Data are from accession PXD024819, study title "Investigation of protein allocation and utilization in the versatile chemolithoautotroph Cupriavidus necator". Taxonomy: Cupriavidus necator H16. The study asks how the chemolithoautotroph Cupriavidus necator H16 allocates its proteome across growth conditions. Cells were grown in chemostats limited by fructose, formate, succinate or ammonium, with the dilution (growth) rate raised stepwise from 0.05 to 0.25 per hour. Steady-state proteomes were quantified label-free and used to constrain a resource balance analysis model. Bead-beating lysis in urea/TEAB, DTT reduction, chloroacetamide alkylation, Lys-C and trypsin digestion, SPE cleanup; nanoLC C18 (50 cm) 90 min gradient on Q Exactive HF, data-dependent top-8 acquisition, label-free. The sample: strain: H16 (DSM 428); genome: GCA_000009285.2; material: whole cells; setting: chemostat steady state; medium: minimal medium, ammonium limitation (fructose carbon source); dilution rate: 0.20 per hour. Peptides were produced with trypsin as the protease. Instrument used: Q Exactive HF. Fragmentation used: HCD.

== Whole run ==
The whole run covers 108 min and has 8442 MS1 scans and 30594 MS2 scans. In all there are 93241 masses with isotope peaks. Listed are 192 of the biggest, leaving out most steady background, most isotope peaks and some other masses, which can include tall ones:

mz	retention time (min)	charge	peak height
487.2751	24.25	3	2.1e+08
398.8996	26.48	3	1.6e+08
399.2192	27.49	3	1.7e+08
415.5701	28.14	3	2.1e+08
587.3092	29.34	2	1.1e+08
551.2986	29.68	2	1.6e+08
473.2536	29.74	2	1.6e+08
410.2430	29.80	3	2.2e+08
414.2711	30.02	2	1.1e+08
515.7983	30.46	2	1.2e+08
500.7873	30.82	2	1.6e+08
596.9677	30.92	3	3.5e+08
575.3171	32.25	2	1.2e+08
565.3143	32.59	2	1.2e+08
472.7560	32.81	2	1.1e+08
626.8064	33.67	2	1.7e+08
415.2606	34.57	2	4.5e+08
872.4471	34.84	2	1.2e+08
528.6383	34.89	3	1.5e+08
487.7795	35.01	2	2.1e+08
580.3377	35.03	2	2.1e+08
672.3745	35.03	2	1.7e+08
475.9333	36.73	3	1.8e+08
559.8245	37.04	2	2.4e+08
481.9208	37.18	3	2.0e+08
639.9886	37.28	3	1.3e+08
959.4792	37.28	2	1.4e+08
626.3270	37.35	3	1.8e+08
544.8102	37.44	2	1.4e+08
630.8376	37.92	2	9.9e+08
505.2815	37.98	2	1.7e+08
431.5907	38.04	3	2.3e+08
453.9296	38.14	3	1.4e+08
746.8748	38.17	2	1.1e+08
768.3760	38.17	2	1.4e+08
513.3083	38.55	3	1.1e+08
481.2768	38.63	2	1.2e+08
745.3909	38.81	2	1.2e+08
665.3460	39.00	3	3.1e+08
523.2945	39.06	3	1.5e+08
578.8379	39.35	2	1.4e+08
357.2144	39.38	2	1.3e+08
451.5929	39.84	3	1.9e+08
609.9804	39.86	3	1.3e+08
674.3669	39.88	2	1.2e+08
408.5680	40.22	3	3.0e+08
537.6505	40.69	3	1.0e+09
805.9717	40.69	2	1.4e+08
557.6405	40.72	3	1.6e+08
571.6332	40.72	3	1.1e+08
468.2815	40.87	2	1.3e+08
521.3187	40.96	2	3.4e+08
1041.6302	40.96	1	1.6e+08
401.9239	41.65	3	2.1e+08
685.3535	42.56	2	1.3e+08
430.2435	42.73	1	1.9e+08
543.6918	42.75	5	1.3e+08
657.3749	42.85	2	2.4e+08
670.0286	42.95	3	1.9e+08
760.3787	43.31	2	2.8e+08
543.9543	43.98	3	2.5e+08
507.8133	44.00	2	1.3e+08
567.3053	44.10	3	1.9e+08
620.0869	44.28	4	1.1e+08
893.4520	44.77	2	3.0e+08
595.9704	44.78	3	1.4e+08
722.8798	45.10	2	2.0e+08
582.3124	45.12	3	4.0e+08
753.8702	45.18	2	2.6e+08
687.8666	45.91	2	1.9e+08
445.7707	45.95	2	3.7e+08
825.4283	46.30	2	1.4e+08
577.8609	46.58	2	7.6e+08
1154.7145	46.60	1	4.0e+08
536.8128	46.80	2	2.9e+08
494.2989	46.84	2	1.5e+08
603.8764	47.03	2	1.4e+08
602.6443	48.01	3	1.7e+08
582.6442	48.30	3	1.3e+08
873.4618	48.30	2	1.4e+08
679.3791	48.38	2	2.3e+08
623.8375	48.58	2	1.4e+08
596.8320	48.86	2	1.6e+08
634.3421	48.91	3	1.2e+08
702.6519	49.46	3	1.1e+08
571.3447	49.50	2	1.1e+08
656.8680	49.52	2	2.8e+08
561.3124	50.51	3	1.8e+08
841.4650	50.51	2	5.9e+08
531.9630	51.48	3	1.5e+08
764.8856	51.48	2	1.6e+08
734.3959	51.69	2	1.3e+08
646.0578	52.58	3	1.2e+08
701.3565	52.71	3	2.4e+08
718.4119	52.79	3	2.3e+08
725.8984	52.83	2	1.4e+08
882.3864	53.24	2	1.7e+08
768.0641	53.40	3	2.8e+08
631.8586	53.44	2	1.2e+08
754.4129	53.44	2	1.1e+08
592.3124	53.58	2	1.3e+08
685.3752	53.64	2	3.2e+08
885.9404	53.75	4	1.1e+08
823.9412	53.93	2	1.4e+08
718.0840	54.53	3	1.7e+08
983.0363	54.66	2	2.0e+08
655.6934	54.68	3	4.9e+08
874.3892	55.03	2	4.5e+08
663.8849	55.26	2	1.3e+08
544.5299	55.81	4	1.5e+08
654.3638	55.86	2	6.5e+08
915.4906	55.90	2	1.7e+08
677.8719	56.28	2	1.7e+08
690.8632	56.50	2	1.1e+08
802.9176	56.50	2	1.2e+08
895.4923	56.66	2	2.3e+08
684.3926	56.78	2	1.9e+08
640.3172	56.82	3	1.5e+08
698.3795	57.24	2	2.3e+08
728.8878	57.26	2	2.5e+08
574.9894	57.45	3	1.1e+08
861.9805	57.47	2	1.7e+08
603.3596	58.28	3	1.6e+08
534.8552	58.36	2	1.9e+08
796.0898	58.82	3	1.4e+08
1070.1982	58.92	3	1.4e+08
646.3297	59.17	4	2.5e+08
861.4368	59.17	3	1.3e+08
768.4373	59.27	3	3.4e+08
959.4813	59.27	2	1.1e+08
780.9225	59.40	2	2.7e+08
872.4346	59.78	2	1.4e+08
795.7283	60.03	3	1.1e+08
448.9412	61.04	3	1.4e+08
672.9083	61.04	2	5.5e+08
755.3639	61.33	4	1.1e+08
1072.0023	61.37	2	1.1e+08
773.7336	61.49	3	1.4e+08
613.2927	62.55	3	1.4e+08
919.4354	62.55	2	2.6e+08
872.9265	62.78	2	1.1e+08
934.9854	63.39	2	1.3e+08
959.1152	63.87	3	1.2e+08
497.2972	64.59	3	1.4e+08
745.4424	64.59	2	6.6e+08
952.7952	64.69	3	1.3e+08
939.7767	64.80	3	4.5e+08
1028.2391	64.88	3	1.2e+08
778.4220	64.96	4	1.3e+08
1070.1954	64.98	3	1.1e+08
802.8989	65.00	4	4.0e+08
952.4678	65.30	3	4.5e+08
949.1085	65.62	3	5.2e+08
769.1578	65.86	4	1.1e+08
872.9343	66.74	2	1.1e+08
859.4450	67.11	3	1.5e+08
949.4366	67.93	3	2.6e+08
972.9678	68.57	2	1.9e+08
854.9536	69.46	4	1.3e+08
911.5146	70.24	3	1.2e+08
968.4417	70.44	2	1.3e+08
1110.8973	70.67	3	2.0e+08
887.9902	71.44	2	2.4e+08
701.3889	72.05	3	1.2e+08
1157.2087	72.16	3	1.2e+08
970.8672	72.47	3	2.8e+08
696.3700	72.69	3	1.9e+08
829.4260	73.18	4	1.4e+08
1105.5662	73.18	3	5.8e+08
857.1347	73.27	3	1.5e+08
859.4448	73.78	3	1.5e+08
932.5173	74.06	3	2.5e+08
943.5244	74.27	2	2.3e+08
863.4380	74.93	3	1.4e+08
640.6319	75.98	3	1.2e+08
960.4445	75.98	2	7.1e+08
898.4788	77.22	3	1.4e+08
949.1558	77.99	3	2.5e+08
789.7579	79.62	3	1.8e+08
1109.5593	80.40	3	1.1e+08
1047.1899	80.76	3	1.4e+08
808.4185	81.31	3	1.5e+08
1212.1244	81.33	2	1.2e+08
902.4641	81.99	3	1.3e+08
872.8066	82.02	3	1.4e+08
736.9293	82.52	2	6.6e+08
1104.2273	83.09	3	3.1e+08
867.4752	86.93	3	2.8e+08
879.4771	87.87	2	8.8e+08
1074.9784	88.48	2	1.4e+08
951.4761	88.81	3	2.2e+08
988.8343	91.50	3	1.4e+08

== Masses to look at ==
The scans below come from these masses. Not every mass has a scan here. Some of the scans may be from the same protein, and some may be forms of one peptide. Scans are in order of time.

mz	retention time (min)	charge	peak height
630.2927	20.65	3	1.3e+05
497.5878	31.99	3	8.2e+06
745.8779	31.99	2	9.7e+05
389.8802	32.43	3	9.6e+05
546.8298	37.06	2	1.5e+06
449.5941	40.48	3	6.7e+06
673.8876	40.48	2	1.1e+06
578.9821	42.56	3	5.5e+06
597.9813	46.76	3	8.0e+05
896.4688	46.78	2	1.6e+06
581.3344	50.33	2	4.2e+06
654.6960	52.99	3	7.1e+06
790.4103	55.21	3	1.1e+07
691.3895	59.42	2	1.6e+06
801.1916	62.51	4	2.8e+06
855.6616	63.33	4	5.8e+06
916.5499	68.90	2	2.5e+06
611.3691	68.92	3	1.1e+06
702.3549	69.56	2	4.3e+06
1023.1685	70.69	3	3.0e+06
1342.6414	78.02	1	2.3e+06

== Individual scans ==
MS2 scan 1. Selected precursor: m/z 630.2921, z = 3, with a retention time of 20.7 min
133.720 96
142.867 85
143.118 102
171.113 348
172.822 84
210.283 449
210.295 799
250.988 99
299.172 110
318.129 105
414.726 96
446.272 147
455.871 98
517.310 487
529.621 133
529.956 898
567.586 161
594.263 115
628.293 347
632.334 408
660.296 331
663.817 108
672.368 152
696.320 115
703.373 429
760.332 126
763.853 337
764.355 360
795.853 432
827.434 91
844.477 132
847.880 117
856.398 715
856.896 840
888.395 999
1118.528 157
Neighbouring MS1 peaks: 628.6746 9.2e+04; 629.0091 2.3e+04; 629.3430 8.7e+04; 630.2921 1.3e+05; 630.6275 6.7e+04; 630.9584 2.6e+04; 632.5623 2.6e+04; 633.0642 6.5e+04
Annotation: 446.272 y4; 517.310 y5; 632.334 y6; 703.373 y7; 660.296 y13++; 760.332 y15++; 795.853 y16++; 888.395 y18++; 171.113 b2; 299.172 b3; 1118.528 y12-CH4SO; 628.293 y13-CH4SO++; 763.853 y16-CH4SO++; 856.398 y18-CH4SO++; 143.118 a2; 764.355 y16-CH4SO++ isotope; 856.896 y18-CH4SO++ isotope
Top candidate: IGQAEAHGM[+15.9949]AGM[+15.9949]ADATLGR
Confidence: confident
Could also be: none close
Source protein: Alpha/beta fold hydrolase (H16_A0147, Q0KFC2)

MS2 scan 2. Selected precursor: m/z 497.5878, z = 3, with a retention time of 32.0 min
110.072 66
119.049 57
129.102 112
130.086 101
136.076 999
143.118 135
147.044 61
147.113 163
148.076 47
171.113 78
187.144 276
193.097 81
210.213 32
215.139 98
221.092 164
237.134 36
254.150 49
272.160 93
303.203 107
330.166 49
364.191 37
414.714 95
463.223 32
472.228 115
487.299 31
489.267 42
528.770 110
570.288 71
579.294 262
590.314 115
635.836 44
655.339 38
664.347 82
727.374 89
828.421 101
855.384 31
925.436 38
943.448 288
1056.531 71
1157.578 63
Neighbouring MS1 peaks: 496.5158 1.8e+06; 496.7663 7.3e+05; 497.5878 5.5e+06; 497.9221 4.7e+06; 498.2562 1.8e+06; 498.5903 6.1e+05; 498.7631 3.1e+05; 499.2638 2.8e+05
Annotation: 147.113 y1; 303.203 y3; 489.267 y5; 590.314 y6; 727.374 y7; 364.191 y7++; 828.421 y8; 414.714 y8++; 943.448 y9; 472.228 y9++; 1056.531 y10; 528.770 y10++; 1157.578 y11; 579.294 y11++; 635.836 y12++; 664.347 y13++; 221.092 b2; 129.102 y1-H2O; 130.086 y1-NH3; 925.436 y9-H2O; 463.223 y9-H2O++; 570.288 y11-H2O++; 655.339 y13-H2O++; 193.097 a2; 143.118 GI-CO internal; 171.113 GI internal; 187.144 IT-CO internal; 215.139 IT internal; 254.150 GIT-H2O internal; 272.160 GIT internal; 330.166 TID internal; 110.072 immonium H; 136.076 immonium Y
Top candidate: YGITIDTHTADGVK
Confidence: confident
Could also be: none close
Source protein: Threonine synthase (thrC, Q0K9F9)

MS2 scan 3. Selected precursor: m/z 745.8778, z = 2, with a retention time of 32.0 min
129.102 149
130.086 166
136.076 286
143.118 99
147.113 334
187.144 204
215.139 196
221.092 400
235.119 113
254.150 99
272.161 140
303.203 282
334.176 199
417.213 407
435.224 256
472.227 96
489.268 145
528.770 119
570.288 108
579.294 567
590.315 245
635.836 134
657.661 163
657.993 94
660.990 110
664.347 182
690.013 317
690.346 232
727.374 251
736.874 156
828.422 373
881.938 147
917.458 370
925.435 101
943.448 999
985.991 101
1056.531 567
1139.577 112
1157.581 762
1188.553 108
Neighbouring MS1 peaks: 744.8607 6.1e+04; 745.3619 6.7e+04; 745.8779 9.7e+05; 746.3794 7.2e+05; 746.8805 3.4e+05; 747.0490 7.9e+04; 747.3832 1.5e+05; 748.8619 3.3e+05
Same neutral mass as scan 2, at another charge and at about the same time. Recurring here: that scan's y9, y9++, y10, y10++, y11, y11++, y12++ and y13++.
Annotation: 147.113 y1; 303.203 y3; 489.268 y5; 590.315 y6; 727.374 y7; 828.422 y8; 943.448 y9; 472.227 y9++; 1056.531 y10; 528.770 y10++; 1157.581 y11; 579.294 y11++; 635.836 y12++; 664.347 y13++; 221.092 b2; 334.176 b3; 435.224 b4; 1188.553 b11; 129.102 y1-H2O; 130.086 y1-NH3; 925.435 y9-H2O; 1139.577 y11-H2O; 570.288 y11-H2O++; 417.213 b4-H2O; 736.874 precursor-H2O++; 187.144 IT-CO internal; 215.139 IT internal; 254.150 GIT-H2O internal; 272.161 GIT internal; 136.076 immonium Y
Top candidate: YGITIDTHTADGVK
Confidence: confident
Could also be: none close
Source protein: Threonine synthase (thrC, Q0K9F9)

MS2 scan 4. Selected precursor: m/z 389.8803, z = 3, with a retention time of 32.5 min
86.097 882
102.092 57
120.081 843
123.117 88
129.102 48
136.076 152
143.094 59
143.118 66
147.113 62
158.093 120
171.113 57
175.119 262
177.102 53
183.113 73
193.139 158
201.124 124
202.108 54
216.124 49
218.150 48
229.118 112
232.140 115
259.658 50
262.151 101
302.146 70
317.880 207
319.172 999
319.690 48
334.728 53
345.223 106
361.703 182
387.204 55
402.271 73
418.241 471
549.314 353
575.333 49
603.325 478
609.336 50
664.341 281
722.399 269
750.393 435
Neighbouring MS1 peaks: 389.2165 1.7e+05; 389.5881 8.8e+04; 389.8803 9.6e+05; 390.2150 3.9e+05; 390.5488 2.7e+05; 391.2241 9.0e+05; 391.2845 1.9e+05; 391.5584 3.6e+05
Annotation: 175.119 y1; 232.140 y2; 319.172 y3; 418.241 y4; 603.325 b5; 750.393 b6; 158.093 y1-NH3; 302.146 y3-NH3; 575.333 a5; 722.399 a6; 86.097 immonium L/I; 120.081 immonium F
Top candidate: IREFGFVSGR
Confidence: confident
Could also be: none close
Source protein: Threonine synthase (thrC, Q0K9F9)

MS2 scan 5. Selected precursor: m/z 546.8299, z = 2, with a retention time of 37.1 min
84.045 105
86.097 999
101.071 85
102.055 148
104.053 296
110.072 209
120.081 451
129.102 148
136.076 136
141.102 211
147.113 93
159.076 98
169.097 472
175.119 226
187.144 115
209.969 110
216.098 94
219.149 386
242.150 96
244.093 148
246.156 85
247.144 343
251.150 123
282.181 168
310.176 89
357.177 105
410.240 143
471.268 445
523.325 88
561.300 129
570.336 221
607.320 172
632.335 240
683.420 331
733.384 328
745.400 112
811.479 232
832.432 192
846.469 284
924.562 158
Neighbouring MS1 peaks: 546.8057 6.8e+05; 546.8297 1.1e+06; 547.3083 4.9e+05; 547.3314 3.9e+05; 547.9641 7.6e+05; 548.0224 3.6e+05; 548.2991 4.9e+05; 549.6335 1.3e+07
Annotation: 175.119 y1; 471.268 y4; 570.336 y5; 683.420 y6; 811.479 y7; 924.562 y8; 169.097 b2; 282.181 b3; 410.240 b4; 523.325 b5; 141.102 a2; 242.150 LQ internal; 84.045 immonium Q-NH3; 86.097 immonium L/I; 101.071 immonium Q
Top candidate: PALQLVPAQR
Confidence: confident
Could also be: none close
Source protein: Predicted RNA-binding protein containing KH domain (H16_A2449, Q0K8Y3)
Probably mixed in: VFLTASVEAR [z=2] - 246.156 y2; 247.144 b2; 561.300 y5; 632.335 y6; 733.384 y7; 846.469 y8

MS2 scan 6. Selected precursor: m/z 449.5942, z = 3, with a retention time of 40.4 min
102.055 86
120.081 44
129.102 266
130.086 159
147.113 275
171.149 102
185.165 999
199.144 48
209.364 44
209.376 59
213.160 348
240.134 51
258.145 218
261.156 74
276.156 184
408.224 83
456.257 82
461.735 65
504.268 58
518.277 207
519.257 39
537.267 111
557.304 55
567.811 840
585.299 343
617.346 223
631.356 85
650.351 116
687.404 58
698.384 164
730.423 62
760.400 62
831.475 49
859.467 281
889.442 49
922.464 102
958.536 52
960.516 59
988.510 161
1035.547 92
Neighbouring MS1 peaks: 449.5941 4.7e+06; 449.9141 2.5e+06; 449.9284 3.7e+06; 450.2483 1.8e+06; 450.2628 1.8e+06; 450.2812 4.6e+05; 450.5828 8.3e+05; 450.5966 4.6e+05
Annotation: 147.113 y1; 276.156 y2; 504.268 y4; 922.464 y7; 461.735 y7++; 1035.547 y8; 518.277 y8++; 567.811 y9++; 617.346 y10++; 213.160 b2; 129.102 y1-H2O; 130.086 y1-NH3; 258.145 y2-H2O; 185.165 a2; 171.149 VV-CO internal; 199.144 VV internal; 102.055 immonium E; 120.081 immonium F
Top candidate: LVVLFRDVEEK
Confidence: confident
Could also be: none close
Source protein: Threonine synthase (thrC, Q0K9F9)
Probably mixed in: ARIDEIIEFNK [z=3] - 261.156 y2; 408.224 y3; 456.257 b4; 537.267 y4; 585.299 b5; 650.351 y5; 698.384 b6

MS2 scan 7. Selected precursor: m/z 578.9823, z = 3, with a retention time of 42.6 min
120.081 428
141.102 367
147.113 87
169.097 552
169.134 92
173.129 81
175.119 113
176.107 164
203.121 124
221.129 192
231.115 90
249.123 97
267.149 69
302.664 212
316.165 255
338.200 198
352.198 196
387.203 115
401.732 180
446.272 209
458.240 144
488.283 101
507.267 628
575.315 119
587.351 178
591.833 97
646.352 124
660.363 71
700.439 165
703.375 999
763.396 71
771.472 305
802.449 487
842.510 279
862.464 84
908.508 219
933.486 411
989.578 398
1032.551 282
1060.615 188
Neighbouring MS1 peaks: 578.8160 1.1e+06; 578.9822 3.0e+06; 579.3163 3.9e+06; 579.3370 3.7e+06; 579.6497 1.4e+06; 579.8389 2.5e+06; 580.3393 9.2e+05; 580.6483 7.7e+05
Annotation: 175.119 y1; 446.272 y4; 575.315 y5; 646.352 y6; 507.267 b5; 302.664 b6++; 352.198 b7++; 802.449 b8; 401.732 b8++; 203.121 VM-CO internal; 231.115 VM internal; 387.203 VMVG internal
Top candidate: AHALNPVVMVGAEGLTR
Confidence: confident
Could also be: none close
Source protein: Predicted RNA-binding protein containing KH domain (H16_A2449, Q0K8Y3)

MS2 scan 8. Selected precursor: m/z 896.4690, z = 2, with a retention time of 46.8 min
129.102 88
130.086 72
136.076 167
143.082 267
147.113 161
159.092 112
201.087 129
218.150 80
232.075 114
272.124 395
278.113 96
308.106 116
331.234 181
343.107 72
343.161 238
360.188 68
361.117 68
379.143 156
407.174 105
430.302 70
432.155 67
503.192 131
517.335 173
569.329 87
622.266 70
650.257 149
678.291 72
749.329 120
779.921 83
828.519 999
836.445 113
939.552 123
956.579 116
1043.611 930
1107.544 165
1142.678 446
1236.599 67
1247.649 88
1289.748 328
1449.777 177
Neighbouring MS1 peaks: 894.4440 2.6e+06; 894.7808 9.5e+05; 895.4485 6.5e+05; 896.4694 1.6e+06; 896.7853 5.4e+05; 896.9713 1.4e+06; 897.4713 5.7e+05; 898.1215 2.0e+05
Annotation: 147.113 y1; 331.234 y3; 430.302 y4; 517.335 y5; 828.519 y8; 956.579 y9; 1043.611 y10; 1142.678 y11; 1289.748 y12; 1449.777 y13; 143.082 b2; 272.124 b3; 343.161 b4; 503.192 b5; 650.257 b6; 749.329 b7; 129.102 y1-H2O; 130.086 y1-NH3; 939.552 y9-NH3; 622.266 a6; 201.087 AE internal; 232.075 AC[+57.0215] internal; 308.106 C[+57.0215]F internal; 343.107 EAC[+57.0215]-H2O internal; 361.117 EAC[+57.0215] internal; 379.143 AC[+57.0215]F internal; 407.174 C[+57.0215]FV internal; 432.155 AEAC[+57.0215] internal; 569.329 PTLSVA internal
Top candidate: AAEAC[+57.0215]FVSQPTLSVAIK
Confidence: confident
Could also be: none close
Source protein: LysR family transcriptional regulator (oxyR, Q0K736)

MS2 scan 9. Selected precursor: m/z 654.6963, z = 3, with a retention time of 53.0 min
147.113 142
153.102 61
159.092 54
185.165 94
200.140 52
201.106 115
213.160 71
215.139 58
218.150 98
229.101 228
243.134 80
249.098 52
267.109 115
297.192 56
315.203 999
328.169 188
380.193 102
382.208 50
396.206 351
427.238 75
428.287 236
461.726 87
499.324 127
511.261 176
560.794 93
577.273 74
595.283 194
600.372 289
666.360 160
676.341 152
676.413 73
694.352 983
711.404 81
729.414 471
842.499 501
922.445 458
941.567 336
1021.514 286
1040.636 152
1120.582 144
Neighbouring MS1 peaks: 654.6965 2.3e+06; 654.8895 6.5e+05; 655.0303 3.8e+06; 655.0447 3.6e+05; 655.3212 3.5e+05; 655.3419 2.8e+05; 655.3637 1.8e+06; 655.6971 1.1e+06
Annotation: 147.113 y1; 218.150 y2; 315.203 y3; 428.287 y4; 499.324 y5; 600.372 y6; 729.414 y7; 842.499 y8; 941.567 y9; 1040.636 y10; 267.109 b2; 380.193 b3; 595.283 b6; 694.352 b7; 396.206 b8++; 922.445 b9; 461.726 b9++; 1021.514 b10; 511.261 b10++; 1120.582 b11; 560.794 b11++; 200.140 y2-H2O; 297.192 y3-H2O; 711.404 y7-H2O; 249.098 b2-H2O; 577.273 b6-H2O; 676.341 b7-H2O; 666.360 a7; 185.165 VL-CO internal; 201.106 PM-CO internal; 213.160 VL internal; 215.139 LE-CO internal; 229.101 PM internal; 243.134 LE internal; 328.169 VPM internal; 427.238 VPMV internal
Top candidate: EHLSAGVPMVVLETALPAK
Confidence: confident
Could also be: none close
Source protein: Threonine synthase (thrC, Q0K9F9)

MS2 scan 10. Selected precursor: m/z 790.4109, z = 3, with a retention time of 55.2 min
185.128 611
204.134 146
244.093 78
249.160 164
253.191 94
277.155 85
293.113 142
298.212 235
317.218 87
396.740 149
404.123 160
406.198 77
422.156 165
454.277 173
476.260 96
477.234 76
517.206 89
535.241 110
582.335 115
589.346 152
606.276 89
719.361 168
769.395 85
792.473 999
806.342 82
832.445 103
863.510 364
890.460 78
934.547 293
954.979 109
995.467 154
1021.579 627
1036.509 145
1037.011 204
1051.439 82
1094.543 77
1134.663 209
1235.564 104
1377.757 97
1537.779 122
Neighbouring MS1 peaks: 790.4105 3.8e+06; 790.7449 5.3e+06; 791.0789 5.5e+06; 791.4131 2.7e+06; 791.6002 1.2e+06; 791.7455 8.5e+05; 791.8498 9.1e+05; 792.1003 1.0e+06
Annotation: 204.134 y2; 317.218 y3; 454.277 y4; 582.335 y5; 792.473 y7; 396.740 y7++; 863.510 y8; 934.547 y9; 1021.579 y10; 1134.663 y11; 1377.757 y13; 1537.779 y14; 769.395 y14++; 890.460 y16++; 954.979 y17++; 1036.509 y18++; 185.128 b2; 298.212 b3; 719.361 b6; 832.445 b7; 1235.564 b10; 244.093 DQ internal; 249.160 IY-CO internal; 277.155 IY internal; 293.113 YE internal; 404.123 C[+57.0215]DQ internal; 406.198 IYE internal; 422.156 YEE internal; 476.260 PIQH internal; 477.234 AIYE internal; 517.206 IC[+57.0215]DQ internal; 535.241 IYEE internal; 589.346 PIQHI internal; 1037.011 y18++ isotope
Top candidate: IAIYEEIC[+57.0215]DQLSAAPIQHIGK
Confidence: confident
Could also be: none close
Source protein: Predicted RNA-binding protein containing KH domain (H16_A2449, Q0K8Y3)

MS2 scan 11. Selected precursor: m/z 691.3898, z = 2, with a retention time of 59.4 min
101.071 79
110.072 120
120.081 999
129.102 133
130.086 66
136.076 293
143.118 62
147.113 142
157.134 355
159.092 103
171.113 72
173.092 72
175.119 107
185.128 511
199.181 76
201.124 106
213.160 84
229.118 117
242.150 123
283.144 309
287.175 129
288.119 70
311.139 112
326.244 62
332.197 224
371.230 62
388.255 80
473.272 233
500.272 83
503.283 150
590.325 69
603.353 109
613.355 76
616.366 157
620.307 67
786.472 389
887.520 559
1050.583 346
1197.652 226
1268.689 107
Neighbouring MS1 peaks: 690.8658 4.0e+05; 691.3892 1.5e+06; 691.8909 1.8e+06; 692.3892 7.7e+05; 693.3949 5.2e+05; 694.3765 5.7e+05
Annotation: 147.113 y1; 388.255 y3; 503.283 y4; 616.366 y5; 786.472 y7; 887.520 y8; 1050.583 y9; 1197.652 y10; 1268.689 y11; 185.128 b2; 332.197 b3; 129.102 y1-H2O; 130.086 y1-NH3; 371.230 y3-NH3; 590.325 y10-H2O++; 157.134 a2; 143.118 GL-CO internal; 171.113 GL internal; 201.124 LD-CO internal; 229.118 LD internal; 242.150 QL internal; 283.144 FY-CO internal; 311.139 FY internal; 101.071 immonium Q; 120.081 immonium F; 136.076 immonium Y
Top candidate: IAFYTGLLDQLK
Confidence: confident
Could also be: none close
Source protein: M48 family peptidase (H16_A0219, Q0KF50)

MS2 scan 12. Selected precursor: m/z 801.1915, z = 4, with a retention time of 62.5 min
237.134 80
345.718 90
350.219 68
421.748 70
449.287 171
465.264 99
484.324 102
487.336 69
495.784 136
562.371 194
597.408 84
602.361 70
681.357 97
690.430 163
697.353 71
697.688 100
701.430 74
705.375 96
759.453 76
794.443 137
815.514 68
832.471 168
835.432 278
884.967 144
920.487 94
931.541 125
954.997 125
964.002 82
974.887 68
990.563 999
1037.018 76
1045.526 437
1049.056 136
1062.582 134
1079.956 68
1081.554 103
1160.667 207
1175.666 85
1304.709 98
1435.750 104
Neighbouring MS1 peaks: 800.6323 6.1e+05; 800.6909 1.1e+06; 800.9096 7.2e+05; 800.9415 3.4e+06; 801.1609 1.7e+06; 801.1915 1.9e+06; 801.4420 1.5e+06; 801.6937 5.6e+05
Annotation: 681.357 y5; 794.443 y6; 990.563 y8; 495.784 y8++; 1160.667 y10; 705.375 b13++; 835.432 b15++; 884.967 b16++; 920.487 b17++; 964.002 b18++; 1049.056 b20++; 954.997 b18-H2O++
Top candidate: KIVPEVSHLSFN[+0.9840]GPYVASLGIPVLYITER picked at isotope +2
Confidence: probable
Could also be: none close
Source protein: Acetate CoA-transferase YdiF (pct, Q0K874)

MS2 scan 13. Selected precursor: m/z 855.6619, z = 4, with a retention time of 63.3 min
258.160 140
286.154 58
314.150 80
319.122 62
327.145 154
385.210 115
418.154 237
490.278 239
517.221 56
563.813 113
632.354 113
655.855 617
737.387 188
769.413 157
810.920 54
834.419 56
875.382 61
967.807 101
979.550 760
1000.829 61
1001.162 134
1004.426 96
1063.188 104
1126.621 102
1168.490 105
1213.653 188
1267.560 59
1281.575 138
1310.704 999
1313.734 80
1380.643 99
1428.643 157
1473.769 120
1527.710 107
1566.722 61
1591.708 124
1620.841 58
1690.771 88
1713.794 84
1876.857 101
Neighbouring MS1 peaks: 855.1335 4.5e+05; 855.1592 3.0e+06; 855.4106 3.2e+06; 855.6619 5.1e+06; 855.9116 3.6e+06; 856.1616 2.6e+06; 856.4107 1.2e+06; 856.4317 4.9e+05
Annotation: 632.354 y5; 769.413 y6; 385.210 y6++; 979.550 y8; 490.278 y8++; 1126.621 y9; 563.813 y9++; 1213.653 y10; 1310.704 y11; 655.855 y11++; 1473.769 y12; 737.387 y12++; 1620.841 y13; 810.920 y13++; 834.419 y20+++; 967.807 y24+++; 1000.829 y25+++; 418.154 b3; 517.221 b4; 258.160 WV-CO internal; 286.154 WV internal; 1001.162 y25+++ isotope
Top candidate: AC[+57.0215]WVDAVDFRGDEYLFYPSFPIHC[+57.0215]ALIR picked at isotope +2
Confidence: probable
Could also be: none close
Source protein: Acetate CoA-transferase YdiF (pct, Q0K874)

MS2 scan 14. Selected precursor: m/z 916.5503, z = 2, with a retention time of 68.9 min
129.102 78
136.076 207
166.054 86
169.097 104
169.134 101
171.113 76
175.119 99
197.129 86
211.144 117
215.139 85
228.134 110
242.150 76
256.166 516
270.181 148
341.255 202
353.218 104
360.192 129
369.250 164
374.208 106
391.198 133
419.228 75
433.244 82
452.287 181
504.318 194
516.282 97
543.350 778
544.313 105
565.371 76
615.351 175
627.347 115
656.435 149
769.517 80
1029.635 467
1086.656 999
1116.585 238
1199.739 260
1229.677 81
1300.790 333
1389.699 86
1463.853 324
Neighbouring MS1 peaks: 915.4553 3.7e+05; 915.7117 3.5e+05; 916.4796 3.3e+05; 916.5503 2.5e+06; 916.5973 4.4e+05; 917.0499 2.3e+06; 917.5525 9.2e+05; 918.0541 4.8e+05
Annotation: 543.350 y5; 656.435 y6; 769.517 y7; 1029.635 y9; 1086.656 y10; 1199.739 y11; 1300.790 y12; 1463.853 y13; 256.166 b3; 369.250 b4; 341.255 y3-H2O; 615.351 b6-H2O; 129.102 a2; 171.113 IG internal; 197.129 TI-H2O internal; 211.144 LP internal; 215.139 TI internal; 270.181 GVI internal; 374.208 PYL internal; 433.244 GVIY internal; 136.076 immonium Y
Top candidate: VGVIYTIGPYLLPSLVK
Confidence: confident
Could also be: none close
Source protein: LysR family transcriptional regulator (oxyR, Q0K736)

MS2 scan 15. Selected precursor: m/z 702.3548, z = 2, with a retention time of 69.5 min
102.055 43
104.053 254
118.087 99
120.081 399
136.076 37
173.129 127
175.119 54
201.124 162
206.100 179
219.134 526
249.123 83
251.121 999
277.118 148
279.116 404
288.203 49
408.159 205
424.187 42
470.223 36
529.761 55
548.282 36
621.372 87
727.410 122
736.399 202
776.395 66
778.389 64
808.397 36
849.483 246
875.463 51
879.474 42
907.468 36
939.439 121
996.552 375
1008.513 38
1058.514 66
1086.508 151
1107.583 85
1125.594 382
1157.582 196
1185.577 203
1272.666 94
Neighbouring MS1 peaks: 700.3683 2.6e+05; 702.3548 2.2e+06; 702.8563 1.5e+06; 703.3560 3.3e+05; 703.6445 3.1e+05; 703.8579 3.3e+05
Annotation: none made
Top candidate: unassigned

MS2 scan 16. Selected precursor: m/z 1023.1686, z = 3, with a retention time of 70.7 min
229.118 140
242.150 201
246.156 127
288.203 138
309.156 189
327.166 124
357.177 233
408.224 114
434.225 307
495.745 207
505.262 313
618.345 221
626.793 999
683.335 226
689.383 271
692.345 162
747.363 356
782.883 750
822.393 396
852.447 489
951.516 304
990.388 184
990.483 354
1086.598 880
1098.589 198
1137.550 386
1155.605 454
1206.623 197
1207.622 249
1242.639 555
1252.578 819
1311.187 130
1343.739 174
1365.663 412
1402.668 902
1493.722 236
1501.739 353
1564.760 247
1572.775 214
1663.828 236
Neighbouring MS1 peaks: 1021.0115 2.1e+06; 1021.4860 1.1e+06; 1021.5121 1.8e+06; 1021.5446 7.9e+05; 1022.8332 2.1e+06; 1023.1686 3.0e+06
Annotation: none made
Top candidate: none found

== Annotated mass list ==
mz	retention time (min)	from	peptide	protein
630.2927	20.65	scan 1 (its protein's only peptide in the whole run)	IGQAEAHGM[+15.9949]AGM[+15.9949]ADATLGR	Alpha/beta fold hydrolase (Q0KFC2) (rests on one peptide)
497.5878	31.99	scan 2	YGITIDTHTADGVK	thrC
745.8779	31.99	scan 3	YGITIDTHTADGVK	thrC
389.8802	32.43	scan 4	IREFGFVSGR	thrC
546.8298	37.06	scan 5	PALQLVPAQR	Predicted RNA-binding protein containing KH domain (Q0K8Y3)
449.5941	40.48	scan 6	LVVLFRDVEEK	thrC
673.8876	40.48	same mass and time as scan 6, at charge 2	LVVLFRDVEEK	thrC
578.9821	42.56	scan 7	AHALNPVVMVGAEGLTR	Predicted RNA-binding protein containing KH domain (Q0K8Y3)
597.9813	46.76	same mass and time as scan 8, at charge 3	AAEAC[+57.0215]FVSQPTLSVAIK	oxyR
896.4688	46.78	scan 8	AAEAC[+57.0215]FVSQPTLSVAIK	oxyR
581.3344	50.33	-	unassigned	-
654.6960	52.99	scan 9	EHLSAGVPMVVLETALPAK	thrC
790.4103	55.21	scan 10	IAIYEEIC[+57.0215]DQLSAAPIQHIGK	Predicted RNA-binding protein containing KH domain (Q0K8Y3)
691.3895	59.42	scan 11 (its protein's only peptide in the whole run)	IAFYTGLLDQLK	M48 family peptidase (Q0KF50) (rests on one peptide)
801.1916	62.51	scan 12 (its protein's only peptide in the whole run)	KIVPEVSHLSFN[+0.9840]GPYVASLGIPVLYITER picked at isotope +2	pct (rests on one peptide)
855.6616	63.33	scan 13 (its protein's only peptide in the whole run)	AC[+57.0215]WVDAVDFRGDEYLFYPSFPIHC[+57.0215]ALIR picked at isotope +2	pct (rests on one peptide)
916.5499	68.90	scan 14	VGVIYTIGPYLLPSLVK	oxyR
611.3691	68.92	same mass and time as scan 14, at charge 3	VGVIYTIGPYLLPSLVK	oxyR
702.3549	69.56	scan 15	unassigned	-
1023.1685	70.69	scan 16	unassigned	-
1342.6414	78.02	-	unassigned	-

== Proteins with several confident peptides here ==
- Scans 2, 3, 4, 6 and 9: 4 peptides of Threonine synthase (thrC, Q0K9F9). These scans cover residues 347-357, 371-380, 397-410 and 414-432 of its 481 residues.
- Scans 5, 7 and 10: 3 peptides of Predicted RNA-binding protein containing KH domain (H16_A2449, Q0K8Y3). These scans cover residues 2-11, 18-34 and 63-83 of its 167 residues.
- Scans 8 and 14: 2 peptides of LysR family transcriptional regulator (oxyR, Q0K736). These scans cover residues 21-37 and 95-111 of its 316 residues.
- Scans 12 and 13: 2 peptides of Acetate CoA-transferase YdiF (pct, Q0K874). These scans cover residues 160-187 and 455-483 of its 542 residues.